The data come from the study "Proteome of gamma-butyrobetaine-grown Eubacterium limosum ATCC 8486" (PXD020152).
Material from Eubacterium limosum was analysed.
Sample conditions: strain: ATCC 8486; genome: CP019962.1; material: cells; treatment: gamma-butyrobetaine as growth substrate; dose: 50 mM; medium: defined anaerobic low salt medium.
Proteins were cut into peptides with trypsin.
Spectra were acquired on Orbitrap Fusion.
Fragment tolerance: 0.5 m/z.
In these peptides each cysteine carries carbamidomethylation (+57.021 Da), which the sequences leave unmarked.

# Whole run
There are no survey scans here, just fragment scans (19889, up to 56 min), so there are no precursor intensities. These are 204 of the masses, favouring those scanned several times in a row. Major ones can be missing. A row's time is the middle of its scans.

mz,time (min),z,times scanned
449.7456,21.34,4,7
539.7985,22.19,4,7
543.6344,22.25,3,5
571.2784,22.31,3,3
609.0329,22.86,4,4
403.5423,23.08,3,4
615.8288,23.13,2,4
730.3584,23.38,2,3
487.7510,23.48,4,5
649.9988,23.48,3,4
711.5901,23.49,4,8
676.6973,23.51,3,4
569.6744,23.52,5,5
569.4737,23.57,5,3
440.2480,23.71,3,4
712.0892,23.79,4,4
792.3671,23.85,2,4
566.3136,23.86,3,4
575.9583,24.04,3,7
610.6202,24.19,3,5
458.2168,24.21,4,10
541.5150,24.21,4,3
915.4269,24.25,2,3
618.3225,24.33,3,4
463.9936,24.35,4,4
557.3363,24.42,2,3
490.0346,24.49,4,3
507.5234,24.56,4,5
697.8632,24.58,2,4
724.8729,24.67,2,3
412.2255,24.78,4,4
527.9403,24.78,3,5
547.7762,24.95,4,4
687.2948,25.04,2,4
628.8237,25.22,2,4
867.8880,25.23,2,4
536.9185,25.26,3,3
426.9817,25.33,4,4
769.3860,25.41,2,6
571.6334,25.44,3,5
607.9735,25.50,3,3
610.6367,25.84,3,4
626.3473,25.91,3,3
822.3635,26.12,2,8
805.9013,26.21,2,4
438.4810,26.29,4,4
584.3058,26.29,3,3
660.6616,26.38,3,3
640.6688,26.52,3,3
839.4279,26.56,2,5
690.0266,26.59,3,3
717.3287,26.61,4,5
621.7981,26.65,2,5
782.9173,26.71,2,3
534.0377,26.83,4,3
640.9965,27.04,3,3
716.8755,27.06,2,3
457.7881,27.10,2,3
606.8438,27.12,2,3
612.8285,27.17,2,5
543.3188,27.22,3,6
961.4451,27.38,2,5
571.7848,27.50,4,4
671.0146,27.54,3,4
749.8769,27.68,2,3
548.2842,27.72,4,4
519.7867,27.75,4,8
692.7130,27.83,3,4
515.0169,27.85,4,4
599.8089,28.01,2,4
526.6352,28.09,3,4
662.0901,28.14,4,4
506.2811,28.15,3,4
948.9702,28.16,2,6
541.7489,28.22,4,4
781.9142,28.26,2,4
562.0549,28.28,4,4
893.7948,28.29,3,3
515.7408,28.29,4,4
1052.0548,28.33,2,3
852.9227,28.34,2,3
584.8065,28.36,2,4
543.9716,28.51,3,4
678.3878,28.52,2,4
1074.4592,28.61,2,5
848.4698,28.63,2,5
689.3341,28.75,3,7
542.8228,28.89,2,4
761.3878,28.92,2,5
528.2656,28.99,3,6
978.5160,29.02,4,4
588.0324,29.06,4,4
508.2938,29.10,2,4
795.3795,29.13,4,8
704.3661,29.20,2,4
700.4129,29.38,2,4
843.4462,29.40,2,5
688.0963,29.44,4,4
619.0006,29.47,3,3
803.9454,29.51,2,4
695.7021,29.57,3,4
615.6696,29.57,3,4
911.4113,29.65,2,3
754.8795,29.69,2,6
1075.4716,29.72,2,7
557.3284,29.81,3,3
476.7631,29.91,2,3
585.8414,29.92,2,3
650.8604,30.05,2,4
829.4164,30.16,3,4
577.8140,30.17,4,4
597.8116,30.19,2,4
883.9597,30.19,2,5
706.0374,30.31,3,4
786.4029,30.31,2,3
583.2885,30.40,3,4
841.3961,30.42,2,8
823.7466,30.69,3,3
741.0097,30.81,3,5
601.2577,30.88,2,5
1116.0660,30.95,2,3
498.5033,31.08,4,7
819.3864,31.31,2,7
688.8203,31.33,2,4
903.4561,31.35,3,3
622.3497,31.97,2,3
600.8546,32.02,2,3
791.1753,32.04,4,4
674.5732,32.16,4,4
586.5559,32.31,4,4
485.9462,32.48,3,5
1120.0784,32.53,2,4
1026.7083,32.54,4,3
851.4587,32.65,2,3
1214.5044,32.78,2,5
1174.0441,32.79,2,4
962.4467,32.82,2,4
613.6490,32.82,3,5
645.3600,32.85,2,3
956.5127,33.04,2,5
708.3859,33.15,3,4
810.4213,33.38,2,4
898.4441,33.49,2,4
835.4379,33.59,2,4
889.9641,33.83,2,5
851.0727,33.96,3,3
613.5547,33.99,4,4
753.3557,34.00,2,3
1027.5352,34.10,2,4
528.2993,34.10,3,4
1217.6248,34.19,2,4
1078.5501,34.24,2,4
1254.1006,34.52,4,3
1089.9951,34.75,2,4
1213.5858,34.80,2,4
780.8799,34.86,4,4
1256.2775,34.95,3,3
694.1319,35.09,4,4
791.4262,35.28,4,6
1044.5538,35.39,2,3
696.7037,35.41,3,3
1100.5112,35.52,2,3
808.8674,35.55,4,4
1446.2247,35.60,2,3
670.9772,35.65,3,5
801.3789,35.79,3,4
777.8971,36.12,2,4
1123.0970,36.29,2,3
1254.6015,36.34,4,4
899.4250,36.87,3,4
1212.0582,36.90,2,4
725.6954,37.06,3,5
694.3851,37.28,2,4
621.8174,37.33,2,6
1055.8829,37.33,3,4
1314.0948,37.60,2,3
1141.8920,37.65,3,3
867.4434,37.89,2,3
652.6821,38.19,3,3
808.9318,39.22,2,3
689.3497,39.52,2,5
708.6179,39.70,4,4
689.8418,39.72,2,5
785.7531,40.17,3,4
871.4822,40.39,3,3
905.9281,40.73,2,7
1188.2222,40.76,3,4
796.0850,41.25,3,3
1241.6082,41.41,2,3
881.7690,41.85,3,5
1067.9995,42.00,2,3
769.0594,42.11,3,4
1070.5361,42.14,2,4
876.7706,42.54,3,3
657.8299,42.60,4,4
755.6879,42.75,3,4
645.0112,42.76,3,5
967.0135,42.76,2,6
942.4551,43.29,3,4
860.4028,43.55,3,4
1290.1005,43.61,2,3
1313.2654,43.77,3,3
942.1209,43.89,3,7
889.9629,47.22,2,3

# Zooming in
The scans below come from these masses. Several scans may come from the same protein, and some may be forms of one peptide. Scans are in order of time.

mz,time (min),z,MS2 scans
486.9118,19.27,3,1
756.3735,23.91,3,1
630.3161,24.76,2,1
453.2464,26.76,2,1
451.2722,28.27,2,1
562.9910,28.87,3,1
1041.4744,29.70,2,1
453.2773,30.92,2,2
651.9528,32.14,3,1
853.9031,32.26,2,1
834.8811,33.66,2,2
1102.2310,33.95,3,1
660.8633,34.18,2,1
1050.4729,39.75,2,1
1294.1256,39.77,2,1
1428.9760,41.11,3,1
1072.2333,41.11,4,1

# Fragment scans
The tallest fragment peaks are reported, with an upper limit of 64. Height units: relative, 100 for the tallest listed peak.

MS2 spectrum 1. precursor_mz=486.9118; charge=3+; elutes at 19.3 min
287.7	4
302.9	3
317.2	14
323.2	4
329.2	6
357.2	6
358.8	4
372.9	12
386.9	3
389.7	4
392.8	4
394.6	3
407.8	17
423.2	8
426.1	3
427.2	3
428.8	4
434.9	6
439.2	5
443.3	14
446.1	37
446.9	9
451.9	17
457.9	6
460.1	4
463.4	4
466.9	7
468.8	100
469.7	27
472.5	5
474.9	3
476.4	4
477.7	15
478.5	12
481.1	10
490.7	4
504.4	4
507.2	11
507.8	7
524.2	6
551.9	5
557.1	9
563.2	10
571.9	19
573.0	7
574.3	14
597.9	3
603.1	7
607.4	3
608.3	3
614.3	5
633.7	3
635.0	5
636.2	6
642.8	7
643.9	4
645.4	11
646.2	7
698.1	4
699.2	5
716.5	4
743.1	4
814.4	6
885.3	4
Peaks accounted for:
* 317.2 = y3 +AAR
* 446.1 = y4 +E
* 574.3 = y5 +Q
* 645.4 = y6 +A
* 716.5 = y7 +A
* 357.2 = b3 +KVE
* 614.3 = b5 +EQ
* 814.4 = b7 +EA
* 407.8 = b7++
* 885.3 = b8 +A
* 443.3 = b8++
* 507.2 = b9++ +Q
* 571.9 = b10++ +E
* 481.1 = parent-H2O+++
Putative peptide: KVEEQEAAQEAAR 99%

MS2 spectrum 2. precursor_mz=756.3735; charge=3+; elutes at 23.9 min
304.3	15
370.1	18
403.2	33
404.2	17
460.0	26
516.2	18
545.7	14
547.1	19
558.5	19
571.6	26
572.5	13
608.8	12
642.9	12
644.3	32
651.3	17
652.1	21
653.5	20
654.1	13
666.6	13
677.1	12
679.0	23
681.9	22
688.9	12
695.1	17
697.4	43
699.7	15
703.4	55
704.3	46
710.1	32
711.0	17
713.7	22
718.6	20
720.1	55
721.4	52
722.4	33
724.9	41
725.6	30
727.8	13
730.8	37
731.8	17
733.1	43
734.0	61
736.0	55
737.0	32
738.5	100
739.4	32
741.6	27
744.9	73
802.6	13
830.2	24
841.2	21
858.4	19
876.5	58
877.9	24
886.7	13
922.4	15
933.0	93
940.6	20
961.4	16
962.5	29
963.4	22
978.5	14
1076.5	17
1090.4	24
Peaks accounted for:
* 304.3 = y2 +ER
* 403.2 = y3 +V
* 516.2 = y4 +I
* 802.6 = y7 +TNA
* 962.5 = y8 +C
* 1090.4 = y9 +Q
* 460.0 = b8++
* 1076.5 = b10 +GT
* 653.5 = b12++ +TQ
* 733.1 = b13++ +C
* 841.2 = b15++ +TN
* 876.5 = b16++ +A
* 933.0 = b17++ +I
* 963.4 = y8 isotope
Putative peptide: TQVHHAMLGTTQCTNAIVER 99%

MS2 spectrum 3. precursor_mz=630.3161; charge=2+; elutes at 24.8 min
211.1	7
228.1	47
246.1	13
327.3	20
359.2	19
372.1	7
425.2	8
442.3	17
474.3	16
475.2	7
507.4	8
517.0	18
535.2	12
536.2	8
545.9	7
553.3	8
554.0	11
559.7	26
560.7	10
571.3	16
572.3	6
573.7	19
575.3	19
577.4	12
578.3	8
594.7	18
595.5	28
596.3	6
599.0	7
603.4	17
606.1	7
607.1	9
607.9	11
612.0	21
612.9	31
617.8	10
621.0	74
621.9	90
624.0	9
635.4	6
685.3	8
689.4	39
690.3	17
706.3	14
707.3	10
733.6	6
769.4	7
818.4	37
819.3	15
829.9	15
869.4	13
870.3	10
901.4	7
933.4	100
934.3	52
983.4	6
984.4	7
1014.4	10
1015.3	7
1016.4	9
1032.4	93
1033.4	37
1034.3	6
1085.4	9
Peaks accounted for:
* 246.1 = y2 +AR
* 359.2 = y3 +L
* 474.3 = y4 +D
* 575.3 = y5 +T
* 689.4 = y6 +N
* 818.4 = y7 +E
* 933.4 = y8 +D
* 1032.4 = y9 +V
* 517.0 = y9++
* 573.7 = y10++ +N
* 228.1 = b2 +LN
* 327.3 = b3 +V
* 442.3 = b4 +D
* 571.3 = b5 +E
* 685.3 = b6 +N
* 901.4 = b8 +TD
* 1014.4 = b9 +L
* 1085.4 = b10 +A
* 211.1 = b2-NH3
* 425.2 = b4-NH3
* 553.3 = b5-H2O
* 769.4 = b7-NH3
* 621.0 = parent-H2O++
* 572.3 = b5 isotope
* 690.3 = y6 isotope
* 819.3 = y7 isotope
* 934.3 = y8 isotope
* 1015.3 = b9 isotope
* 1033.4 = y9 isotope
Putative peptide: LNVDENTDLAR 99%

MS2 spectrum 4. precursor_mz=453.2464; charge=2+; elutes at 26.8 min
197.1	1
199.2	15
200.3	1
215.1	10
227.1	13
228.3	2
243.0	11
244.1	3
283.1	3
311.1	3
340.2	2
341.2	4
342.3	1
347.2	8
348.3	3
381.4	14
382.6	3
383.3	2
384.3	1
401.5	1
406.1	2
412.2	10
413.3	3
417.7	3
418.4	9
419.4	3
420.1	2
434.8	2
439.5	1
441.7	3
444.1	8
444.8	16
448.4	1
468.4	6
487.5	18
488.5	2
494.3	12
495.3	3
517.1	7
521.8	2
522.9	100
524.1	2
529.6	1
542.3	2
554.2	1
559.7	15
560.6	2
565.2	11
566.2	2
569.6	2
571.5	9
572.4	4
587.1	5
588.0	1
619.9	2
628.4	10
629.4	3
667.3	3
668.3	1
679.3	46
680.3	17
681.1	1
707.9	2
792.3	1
Peaks accounted for:
* 347.2 = y3 +GDR
* 494.3 = y4 +F
* 565.2 = y5 +A
* 283.1 = y5++
* 679.3 = y6 +N
* 227.1 = b2 +LL
* 341.2 = b3 +N
* 412.2 = b4 +A
* 199.2 = a2
* 413.3 = b4 isotope
* 495.3 = y4 isotope
* 566.2 = y5 isotope
* 680.3 = y6 isotope
Putative peptide: LLNAFGDR 99%

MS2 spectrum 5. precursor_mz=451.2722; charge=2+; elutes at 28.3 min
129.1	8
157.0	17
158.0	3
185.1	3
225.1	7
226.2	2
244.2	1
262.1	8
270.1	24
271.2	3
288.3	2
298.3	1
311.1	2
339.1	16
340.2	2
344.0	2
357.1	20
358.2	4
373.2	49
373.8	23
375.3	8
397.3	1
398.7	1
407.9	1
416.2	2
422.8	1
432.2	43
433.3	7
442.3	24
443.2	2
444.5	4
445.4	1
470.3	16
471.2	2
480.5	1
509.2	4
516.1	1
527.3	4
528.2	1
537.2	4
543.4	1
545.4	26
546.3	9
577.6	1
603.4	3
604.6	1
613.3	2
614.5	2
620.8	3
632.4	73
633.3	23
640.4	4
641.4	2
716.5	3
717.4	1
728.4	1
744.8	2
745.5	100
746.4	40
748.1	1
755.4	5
Peaks accounted for:
* 262.1 = y2 +DK
* 375.3 = y3 +L
* 432.2 = y4 +G
* 545.4 = y5 +L
* 632.4 = y6 +S
* 745.5 = y7 +I
* 373.2 = y7++
* 157.0 = b2 +GV
* 270.1 = b3 +I
* 357.1 = b4 +S
* 470.3 = b5 +L
* 640.4 = b7 +GL
* 755.4 = b8 +D
* 339.1 = b4-H2O
* 442.3 = parent-H2O++
* 433.3 = y4 isotope
* 471.2 = b5 isotope
* 546.3 = y5 isotope
* 633.3 = y6 isotope
* 641.4 = b7 isotope
* 746.4 = y7 isotope
Putative peptide: GVISLGLDK 99%

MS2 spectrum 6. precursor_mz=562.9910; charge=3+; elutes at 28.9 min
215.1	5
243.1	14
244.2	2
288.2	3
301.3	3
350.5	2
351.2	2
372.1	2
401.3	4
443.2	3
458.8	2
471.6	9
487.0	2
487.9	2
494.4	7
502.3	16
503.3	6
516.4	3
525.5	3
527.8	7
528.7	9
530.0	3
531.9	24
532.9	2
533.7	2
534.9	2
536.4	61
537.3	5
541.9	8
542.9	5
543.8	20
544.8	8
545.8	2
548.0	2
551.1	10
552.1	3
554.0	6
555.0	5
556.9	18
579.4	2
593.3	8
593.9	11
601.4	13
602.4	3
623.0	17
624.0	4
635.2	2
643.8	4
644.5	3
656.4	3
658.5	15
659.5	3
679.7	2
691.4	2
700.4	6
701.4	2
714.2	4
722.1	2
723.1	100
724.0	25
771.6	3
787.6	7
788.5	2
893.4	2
Peaks accounted for:
* 288.2 = y2 +IR
* 401.3 = y3 +I
* 502.3 = y4 +T
* 601.4 = y5 +V
* 771.6 = y7 +AV
* 516.4 = y9++ +PY
* 623.0 = y11++ +GR
* 658.5 = y12++ +A
* 723.1 = y13++ +E
* 787.6 = y14++ +E
* 243.1 = b2 +LE
* 372.1 = b3 +E
* 443.2 = b4 +A
* 656.4 = b6 +GR
* 494.4 = b9++ +PYA
* 543.8 = b10++ +V
* 593.3 = b11++ +V
* 215.1 = a2
* 556.9 = parent-H2O+++
* 503.3 = y4 isotope
* 602.4 = y5 isotope
Putative peptide: LEEAGRPYAVVTIIR 99%

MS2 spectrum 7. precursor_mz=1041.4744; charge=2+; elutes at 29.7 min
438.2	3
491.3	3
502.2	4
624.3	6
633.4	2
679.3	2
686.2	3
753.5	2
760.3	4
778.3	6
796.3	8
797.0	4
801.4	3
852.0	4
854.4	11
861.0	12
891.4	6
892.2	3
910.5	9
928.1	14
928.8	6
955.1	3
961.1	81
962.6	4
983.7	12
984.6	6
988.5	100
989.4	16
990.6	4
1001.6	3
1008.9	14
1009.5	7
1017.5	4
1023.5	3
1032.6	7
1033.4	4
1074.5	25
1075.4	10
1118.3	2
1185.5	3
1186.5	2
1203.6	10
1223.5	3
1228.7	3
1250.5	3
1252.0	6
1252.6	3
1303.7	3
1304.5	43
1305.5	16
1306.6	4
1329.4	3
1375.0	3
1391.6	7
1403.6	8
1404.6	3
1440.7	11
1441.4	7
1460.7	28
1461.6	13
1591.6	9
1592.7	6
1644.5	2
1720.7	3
Peaks accounted for:
* 438.2 = y3 +YKK
* 624.3 = y5 +AD
* 753.5 = y6 +E
* 854.4 = y7 +T
* 1017.5 = y8 +Y
* 1074.5 = y9 +G
* 1203.6 = y10 +E
* 1304.5 = y11 +T
* 1403.6 = y12 +V
* 1460.7 = y13 +G
* 1591.6 = y14 +M
* 796.3 = y14++
* 1720.7 = y15 +E
* 861.0 = y15++
* 910.5 = y16++ +V
* 983.7 = y17++ +F
* 679.3 = b6
* 778.3 = b7 +V
* 1329.4 = b12
* 1644.5 = b15 +EAD
* 1185.5 = y10-H2O
* 760.3 = b7-H2O
* 1032.6 = parent-H2O++
* 1075.4 = y9 isotope
* 1305.5 = y11 isotope
* 1404.6 = y12 isotope
* 1461.6 = y13 isotope
* 1592.7 = y14 isotope
Putative peptide: DFVEMGVTEGYTEADYKK 99%

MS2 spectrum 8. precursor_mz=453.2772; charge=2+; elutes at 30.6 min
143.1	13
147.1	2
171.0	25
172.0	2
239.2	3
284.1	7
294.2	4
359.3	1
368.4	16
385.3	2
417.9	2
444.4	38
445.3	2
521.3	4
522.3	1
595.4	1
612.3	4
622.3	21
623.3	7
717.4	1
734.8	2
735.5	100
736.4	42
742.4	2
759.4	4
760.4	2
Peaks accounted for:
* 147.1 = y1 +K
* 294.2 = y2 +F
* 521.3 = y4 +NL
* 622.3 = y5 +T
* 735.5 = y6 +L
* 368.4 = y6++
* 171.0 = b2 +AV
* 284.1 = b3 +L
* 385.3 = b4 +T
* 612.3 = b6 +NL
* 759.4 = b7 +F
* 717.4 = y6-H2O
* 143.1 = a2
* 444.4 = parent-H2O++
* 522.3 = y4 isotope
* 623.3 = y5 isotope
* 736.4 = y6 isotope
* 760.4 = b7 isotope
Putative peptide: AVLTNLFK 99%

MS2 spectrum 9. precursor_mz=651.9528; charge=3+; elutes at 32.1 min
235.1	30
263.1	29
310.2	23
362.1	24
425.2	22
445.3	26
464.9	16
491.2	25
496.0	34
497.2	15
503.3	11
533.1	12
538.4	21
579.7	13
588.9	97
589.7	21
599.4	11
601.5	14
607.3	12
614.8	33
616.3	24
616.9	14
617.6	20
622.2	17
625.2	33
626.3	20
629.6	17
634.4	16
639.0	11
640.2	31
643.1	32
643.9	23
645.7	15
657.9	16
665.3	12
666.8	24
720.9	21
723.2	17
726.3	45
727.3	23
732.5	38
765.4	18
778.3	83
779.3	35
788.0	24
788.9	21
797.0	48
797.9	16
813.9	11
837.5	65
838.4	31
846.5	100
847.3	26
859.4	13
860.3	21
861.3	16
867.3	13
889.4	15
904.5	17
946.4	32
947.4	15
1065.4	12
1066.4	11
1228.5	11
Against scan 7, this peptide measures about 128.10 Da lighter. The peaks in common include that scan's b7. Shifted by that mass: that scan's y3 to 310.2 (y2 here), y6 to 625.2 (y5 here), y7 to 726.3 (y6 here), y8 to 889.4 (y7 here), y9 to 946.4 (y8 here).
Peaks accounted for:
* 310.2 = y2 +YK
* 425.2 = y3 +D
* 625.2 = y5 +EA
* 726.3 = y6 +T
* 889.4 = y7 +Y
* 445.3 = y7++
* 946.4 = y8 +G
* 538.4 = y9++ +E
* 588.9 = y10++ +T
* 666.8 = y12++ +GV
* 732.5 = y13++ +M
* 797.0 = y14++ +E
* 846.5 = y15++ +V
* 263.1 = b2 +DF
* 362.1 = b3 +V
* 491.2 = b4 +E
* 622.2 = b5 +M
* 778.3 = b7 +GV
* 1065.4 = b10 +TEG
* 1228.5 = b11 +Y
* 614.8 = b11++
* 665.3 = b12++ +T
* 765.4 = b14++ +EA
* 904.5 = b16++ +DY
* 657.9 = y12-H2O++
* 837.5 = y15-H2O++
* 720.9 = b13-H2O++
* 813.9 = b15-H2O++
* 235.1 = a2
* 496.0 = y4 or b9-H2O++
* 727.3 = y6 isotope
* 779.3 = b7 isotope
* 947.4 = y8 isotope
Putative peptide: DFVEMGVTEGYTEADYK 99%

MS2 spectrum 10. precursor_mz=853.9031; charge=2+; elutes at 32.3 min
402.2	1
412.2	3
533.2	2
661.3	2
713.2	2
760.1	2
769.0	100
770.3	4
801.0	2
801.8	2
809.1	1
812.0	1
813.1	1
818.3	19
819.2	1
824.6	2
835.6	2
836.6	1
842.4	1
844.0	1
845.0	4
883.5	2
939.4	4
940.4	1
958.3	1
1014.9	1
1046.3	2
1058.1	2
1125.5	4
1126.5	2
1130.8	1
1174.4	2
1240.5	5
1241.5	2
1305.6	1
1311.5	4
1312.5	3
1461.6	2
Peaks accounted for:
* 824.6 = y7
* 939.4 = y8 +D
* 1125.5 = y9 +W
* 1240.5 = y10 +D
* 1311.5 = y11 +A
* 769.0 = y14++ +PGA
* 1461.6 = b14
* 845.0 = parent-H2O++
* 940.4 = y8 isotope
* 1126.5 = y9 isotope
* 1241.5 = y10 isotope
* 1312.5 = y11 isotope
Putative peptide: GLPGAADWDYQMGVAR 99%

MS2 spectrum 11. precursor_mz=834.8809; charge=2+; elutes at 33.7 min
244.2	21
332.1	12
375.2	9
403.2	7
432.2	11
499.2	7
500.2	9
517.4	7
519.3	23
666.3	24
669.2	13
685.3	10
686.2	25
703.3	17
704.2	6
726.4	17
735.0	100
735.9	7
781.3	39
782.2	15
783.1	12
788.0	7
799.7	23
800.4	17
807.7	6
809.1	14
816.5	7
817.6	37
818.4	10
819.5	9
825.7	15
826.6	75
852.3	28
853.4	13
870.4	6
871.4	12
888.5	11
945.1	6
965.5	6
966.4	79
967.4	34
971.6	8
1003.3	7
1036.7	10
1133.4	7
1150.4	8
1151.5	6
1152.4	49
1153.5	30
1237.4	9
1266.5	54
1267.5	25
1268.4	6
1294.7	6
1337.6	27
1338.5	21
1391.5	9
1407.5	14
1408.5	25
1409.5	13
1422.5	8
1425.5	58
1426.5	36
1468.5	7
Peaks accounted for:
* 244.2 = y2 +PK
* 375.2 = y3 +M
* 432.2 = y4 +G
* 519.3 = y5 +S
* 666.3 = y6 +F
* 781.3 = y7 +D
* 852.3 = y8 +A
* 966.4 = y9 +N
* 1152.4 = y10 +W
* 1266.5 = y11 +N
* 1337.6 = y12 +A
* 669.2 = y12++
* 1468.5 = y13 +M
* 735.0 = y13++
* 332.1 = b3 +SIM
* 403.2 = b4 +A
* 517.4 = b5 +N
* 703.3 = b6 +W
* 888.5 = b8 +NA
* 1003.3 = b9 +D
* 1150.4 = b10 +F
* 1237.4 = b11 +S
* 1294.7 = b12 +G
* 1425.5 = b13 +M
* 499.2 = b5-H2O
* 500.2 = b5-NH3
* 685.3 = b6-H2O
* 686.2 = b6-NH3
* 870.4 = b8-H2O
* 871.4 = b8-NH3
* 1133.4 = b10-NH3
* 1407.5 = b13-H2O
* 1408.5 = b13-NH3
* 825.7 = parent-H2O++
* 704.2 = b6 isotope
* 782.2 = y7 isotope
* 853.4 = y8 isotope
* 967.4 = y9 isotope
* 1151.5 = b10 isotope
* 1153.5 = y10 isotope
* 1267.5 = y11 isotope
* 1338.5 = y12 isotope
* 1409.5 = b13-NH3 isotope
* 1426.5 = b13 isotope
Putative peptide: SIMANWNADFSGMPK 99%

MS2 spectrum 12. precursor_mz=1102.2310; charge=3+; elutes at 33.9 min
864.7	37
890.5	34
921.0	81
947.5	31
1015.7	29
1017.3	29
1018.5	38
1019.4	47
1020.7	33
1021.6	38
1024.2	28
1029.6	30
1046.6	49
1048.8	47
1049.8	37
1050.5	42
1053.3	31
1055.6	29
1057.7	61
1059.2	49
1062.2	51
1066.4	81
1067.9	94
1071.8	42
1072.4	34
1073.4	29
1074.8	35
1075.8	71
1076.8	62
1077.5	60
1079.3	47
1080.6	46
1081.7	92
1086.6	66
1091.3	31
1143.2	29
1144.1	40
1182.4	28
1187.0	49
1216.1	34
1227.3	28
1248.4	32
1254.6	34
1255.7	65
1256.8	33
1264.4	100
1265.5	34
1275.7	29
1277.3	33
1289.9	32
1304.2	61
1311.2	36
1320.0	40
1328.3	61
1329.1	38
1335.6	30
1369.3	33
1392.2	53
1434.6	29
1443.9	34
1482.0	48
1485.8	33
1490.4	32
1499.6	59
Peaks accounted for:
* 890.5 = y7
* 1019.4 = y8 +E
* 1335.6 = y11 +ANM
* 1080.6 = y18++
* 1254.6 = y22++
* 1482.0 = y26++
* 1275.7 = b12
* 1485.8 = b14 +PL
* 864.7 = b16++ +NQ
* 921.0 = b17++ +I
* 1020.7 = b19++ +QA
* 1077.5 = b20++ +N
* 1143.2 = b21++ +M
* 1328.3 = b24++ +EIQ
* 1392.2 = b25++ +Q
* 1499.6 = b27++ +TI
* 1264.4 = b23++ or y10
Putative peptide: NVQIIVEGPGHMPLNQIQANMEIQQTICK via the M+1 peak 98%

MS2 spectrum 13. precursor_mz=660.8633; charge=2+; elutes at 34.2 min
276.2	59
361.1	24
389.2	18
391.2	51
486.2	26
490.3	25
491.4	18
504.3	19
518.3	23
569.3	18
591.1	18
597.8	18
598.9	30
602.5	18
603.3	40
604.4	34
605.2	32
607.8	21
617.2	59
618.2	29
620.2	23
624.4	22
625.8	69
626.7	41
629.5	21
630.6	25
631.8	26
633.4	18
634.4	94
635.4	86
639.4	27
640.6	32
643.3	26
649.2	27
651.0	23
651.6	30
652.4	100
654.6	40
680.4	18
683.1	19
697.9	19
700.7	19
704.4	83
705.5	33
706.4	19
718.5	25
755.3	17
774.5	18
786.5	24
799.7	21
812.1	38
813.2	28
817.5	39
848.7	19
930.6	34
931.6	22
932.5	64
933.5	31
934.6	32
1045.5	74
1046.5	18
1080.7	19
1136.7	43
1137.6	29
Peaks accounted for:
* 276.2 = y2 +TR
* 391.2 = y3 +D
* 490.3 = y4 +V
* 603.3 = y5 +L
* 704.4 = y6 +T
* 817.5 = y7 +I
* 932.5 = y8 +D
* 1136.7 = y10 +GF
* 389.2 = b4
* 504.3 = b5 +D
* 617.2 = b6 +I
* 718.5 = b7 +T
* 930.6 = b9 +LV
* 1045.5 = b10 +D
* 486.2 = b5-H2O
* 361.1 = a4
* 651.6 = parent-H2O++
* 618.2 = b6 isotope
* 705.5 = y6 isotope
* 931.6 = b9 isotope
* 933.5 = y8 isotope
* 1046.5 = b10 isotope
* 1137.6 = y10 isotope
Putative peptide: LAGFDITLVDTR 99%

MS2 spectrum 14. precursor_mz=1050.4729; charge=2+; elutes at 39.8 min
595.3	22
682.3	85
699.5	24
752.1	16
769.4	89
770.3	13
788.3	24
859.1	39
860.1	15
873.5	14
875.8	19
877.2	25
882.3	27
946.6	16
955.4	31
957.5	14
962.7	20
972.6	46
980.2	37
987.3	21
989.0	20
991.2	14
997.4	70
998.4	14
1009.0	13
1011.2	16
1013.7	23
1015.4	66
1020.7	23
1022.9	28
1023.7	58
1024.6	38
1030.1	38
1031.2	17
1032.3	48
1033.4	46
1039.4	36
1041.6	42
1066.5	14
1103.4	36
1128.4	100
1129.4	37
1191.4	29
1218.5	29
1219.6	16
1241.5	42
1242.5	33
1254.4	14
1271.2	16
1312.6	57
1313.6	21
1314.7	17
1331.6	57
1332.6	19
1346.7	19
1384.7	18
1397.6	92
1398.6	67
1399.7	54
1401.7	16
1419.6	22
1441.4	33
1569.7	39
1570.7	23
Peaks accounted for:
* 595.3 = y5
* 682.3 = y6 +S
* 769.4 = y7 +S
* 882.3 = y8 +L
* 997.4 = y9 +D
* 1128.4 = y10 +M
* 1241.5 = y11 +I
* 1312.6 = y12 +A
* 1441.4 = y13 +E
* 1569.7 = y15 +GA
* 788.3 = b8
* 859.1 = b9 +A
* 972.6 = b10 +I
* 1103.4 = b11 +M
* 1218.5 = b12 +D
* 1331.6 = b13 +L
* 1401.7 = b14-NH3
* 1041.6 = parent-H2O++
* 860.1 = b9 isotope
* 998.4 = y9 isotope
* 1129.4 = y10 isotope
* 1219.6 = b12 isotope
* 1242.5 = y11 isotope
* 1332.6 = b13 isotope
* 1570.7 = y15 isotope
Putative peptide: NAVDMGAEAIMDLSSFGDTR 99%

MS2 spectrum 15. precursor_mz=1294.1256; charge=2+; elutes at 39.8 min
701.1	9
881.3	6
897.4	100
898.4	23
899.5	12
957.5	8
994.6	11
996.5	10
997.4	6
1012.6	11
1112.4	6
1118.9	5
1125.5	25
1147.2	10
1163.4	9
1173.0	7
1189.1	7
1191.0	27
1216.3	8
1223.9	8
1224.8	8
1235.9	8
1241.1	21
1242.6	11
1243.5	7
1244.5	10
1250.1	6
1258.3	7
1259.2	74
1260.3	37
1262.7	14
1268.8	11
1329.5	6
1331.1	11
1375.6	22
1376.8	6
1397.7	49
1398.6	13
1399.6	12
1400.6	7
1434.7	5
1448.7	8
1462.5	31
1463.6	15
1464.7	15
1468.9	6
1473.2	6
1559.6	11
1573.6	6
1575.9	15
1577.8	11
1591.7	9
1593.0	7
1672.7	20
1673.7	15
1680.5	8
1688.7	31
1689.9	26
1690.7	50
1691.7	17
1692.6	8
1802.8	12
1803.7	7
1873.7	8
Peaks accounted for:
* 701.1 = y5
* 897.4 = y7 +PV
* 996.5 = y8 +V
* 1375.6 = y11 +DTY
* 1462.5 = y12 +S
* 1575.9 = y13 +L
* 1688.7 = y14 +L
* 1012.6 = b10
* 1125.5 = b11 +L
* 1591.7 = b15
* 1690.7 = b16 +V
* 1242.6 = y10-H2O
* 881.3 = b9-H2O
* 1573.6 = b15-H2O
* 1672.7 = b16-H2O
* 994.6 = b10-H2O or y17++
* 898.4 = y7 isotope
* 997.4 = y8 isotope
* 1463.6 = y12 isotope
* 1673.7 = b16-H2O isotope
* 1691.7 = b16 isotope
Putative peptide: GEDQIGDAILLSDTYVPVEDFYK 90%

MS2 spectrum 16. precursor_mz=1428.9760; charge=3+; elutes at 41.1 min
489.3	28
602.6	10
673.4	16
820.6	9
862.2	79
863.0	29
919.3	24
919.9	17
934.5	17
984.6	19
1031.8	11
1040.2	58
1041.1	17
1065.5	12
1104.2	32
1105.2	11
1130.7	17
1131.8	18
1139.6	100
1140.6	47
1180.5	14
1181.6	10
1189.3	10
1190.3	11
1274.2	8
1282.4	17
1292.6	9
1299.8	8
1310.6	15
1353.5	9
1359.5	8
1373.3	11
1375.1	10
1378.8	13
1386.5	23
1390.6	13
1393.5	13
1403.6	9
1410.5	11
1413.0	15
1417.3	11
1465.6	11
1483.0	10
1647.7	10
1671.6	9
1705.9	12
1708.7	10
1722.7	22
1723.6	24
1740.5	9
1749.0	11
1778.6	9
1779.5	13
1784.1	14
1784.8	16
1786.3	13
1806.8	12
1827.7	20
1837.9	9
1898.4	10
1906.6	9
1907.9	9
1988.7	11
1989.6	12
Peaks accounted for:
* 489.3 = y4
* 673.4 = y6 +AI
* 820.6 = y7 +F
* 934.5 = y8 +N
* 1065.5 = y9 +M
* 1180.5 = y10 +D
* 1722.7 = y15
* 862.2 = y15++
* 1837.9 = y16 +N(+0.98)
* 1104.2 = y19++ +QLE
* 1139.6 = y20++ +A
* 1310.6 = y23++ +ELV
* 1375.1 = y24++ +Q
* 1410.5 = y25++ +A
* 1749.0 = y31++
* 1827.7 = y33++ +AS
* 1465.6 = b14
* 1906.6 = b18
* 1898.4 = b35++
* 1378.8 = b26-H2O++
* 1647.7 = y29++ or b16-NH3
* 1181.6 = y10 isotope
* 1723.6 = y15 isotope
Putative peptide: NALSEDASSDACDEAQELVAQLEN(+0.98)PDTQTDMNFAISQVR via the M+1 peak 30% or NALSEDASSDACDEAQELVAQLENPDTQ(+0.98)TDMNFAISQVR via the M+1 peak 25% or NALSEDASSDACDEAQELVAQLENPDTQTDMNFAISQVR via the M+2 peak 20% or NALSEDASSDACDEAQ(+0.98)ELVAQLENPDTQTDMNFAISQVR via the M+1 peak 10%
Either deamidation, or the instrument picked a heavier isotope.

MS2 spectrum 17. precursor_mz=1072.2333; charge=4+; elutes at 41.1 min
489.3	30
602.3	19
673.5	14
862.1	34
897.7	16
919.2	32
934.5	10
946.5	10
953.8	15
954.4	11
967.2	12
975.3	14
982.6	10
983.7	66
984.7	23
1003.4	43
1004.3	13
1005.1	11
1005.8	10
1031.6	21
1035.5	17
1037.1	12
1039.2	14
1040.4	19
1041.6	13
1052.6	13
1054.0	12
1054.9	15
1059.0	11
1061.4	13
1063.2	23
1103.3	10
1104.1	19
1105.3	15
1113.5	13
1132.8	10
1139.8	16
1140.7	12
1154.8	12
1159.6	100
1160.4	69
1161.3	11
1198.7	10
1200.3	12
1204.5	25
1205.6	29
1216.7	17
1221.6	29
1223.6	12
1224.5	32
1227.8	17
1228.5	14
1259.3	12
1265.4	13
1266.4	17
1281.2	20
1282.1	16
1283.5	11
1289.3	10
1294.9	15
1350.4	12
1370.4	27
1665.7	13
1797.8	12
Peaks accounted for:
* 489.3 = y4
* 602.3 = y5 +I
* 673.5 = y6 +A
* 934.5 = y8 +NF
* 862.1 = y15++
* 919.2 = y16++ +N
* 983.7 = y17++ +E
* 1104.1 = y19++ +QL
* 1139.8 = y20++ +A
* 1061.4 = b11
* 1221.6 = b12 +C
* 1003.4 = b19++
* 1039.2 = b20++ +A
* 1103.3 = b21++ +Q
* 1159.6 = b22++ +L
* 1224.5 = b23++ +E
* 1281.2 = b24++ +N
* 1204.5 = b12-NH3
Putative peptide: NALSEDASSDACDEAQELVAQLENPDTQTDMNFAISQVR via the M+3 peak 75% or NALSEDASSDACDEAQELVAQLEN(+0.98)PDTQTDMNFAISQVR via the M+2 peak 5%
Either deamidation, or the instrument picked a heavier isotope.

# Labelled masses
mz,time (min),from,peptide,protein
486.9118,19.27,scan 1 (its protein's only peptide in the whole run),KVEEQEAAQEAAR,Uncharacterized protein (A0ABT5UTR7) (rests on one peptide)
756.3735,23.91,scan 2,TQVHHAMLGTTQCTNAIVER,Hydantoinase subunit beta (A0AAC9QX48)
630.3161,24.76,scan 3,LNVDENTDLAR,Thioredoxin (A0AAC9W259)
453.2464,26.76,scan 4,LLNAFGDR,CRISPR-associated protein (A0AAC9QSA5)
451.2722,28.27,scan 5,GVISLGLDK,CRISPR-associated protein (A0AAC9QSA5)
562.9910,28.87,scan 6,LEEAGRPYAVVTIIR,Xanthine dehydrogenase accessory factor (A0AAC9QXU9)
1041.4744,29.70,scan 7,DFVEMGVTEGYTEADYKK,CRISPR-associated protein (A0AAC9QSA5)
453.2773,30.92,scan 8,AVLTNLFK,CRISPR-associated protein (A0AAC9QSA5)
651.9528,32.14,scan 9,DFVEMGVTEGYTEADYK,CRISPR-associated protein (A0AAC9QSA5)
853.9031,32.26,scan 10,GLPGAADWDYQMGVAR,thiC
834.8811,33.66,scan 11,SIMANWNADFSGMPK,CRISPR-associated protein (A0AAC9QSA5)
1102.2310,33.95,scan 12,NVQIIVEGPGHMPLNQIQANMEIQQTICK via the M+1 peak,thiC
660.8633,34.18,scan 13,LAGFDITLVDTR,Xanthine dehydrogenase accessory factor (A0AAC9QXU9)
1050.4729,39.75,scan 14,NAVDMGAEAIMDLSSFGDTR,thiC
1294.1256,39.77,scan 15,GEDQIGDAILLSDTYVPVEDFYK,Xanthine dehydrogenase accessory factor (A0AAC9QXU9)
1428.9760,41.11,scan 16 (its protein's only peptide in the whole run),NALSEDASSDACDEAQELVAQLEN(+0.98)PDTQTDMNFAISQVR via the M+1 peak (only a guess),"Uncharacterized protein (A0ABT5UTR7), if the peptide is right (rests on one peptide)"
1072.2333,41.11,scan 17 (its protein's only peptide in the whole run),NALSEDASSDACDEAQELVAQLENPDTQTDMNFAISQVR via the M+3 peak (uncertain),"Uncharacterized protein (A0ABT5UTR7), if the peptide is right (rests on one peptide)"

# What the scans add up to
- Scans 4, 5, 7, 8, 9 and 11: 6 peptides of CRISPR-associated protein (B2M23_03890, A0AAC9QSA5). These scans cover residues 13-27, 100-107, 191-208 and 262-278 of its 311 residues.
- Scans 6, 13 and 15: 3 peptides of Xanthine dehydrogenase accessory factor (B2M23_20385, A0AAC9QXU9). These scans cover residues 13-27 and 123-157 of its 263 residues.
- Scans 10, 12 and 14: 3 peptides of Phosphomethylpyrimidine synthase (thiC, A0AAC9QU88). These scans cover residues 89-108, 260-288 and 362-377 of its 444 residues.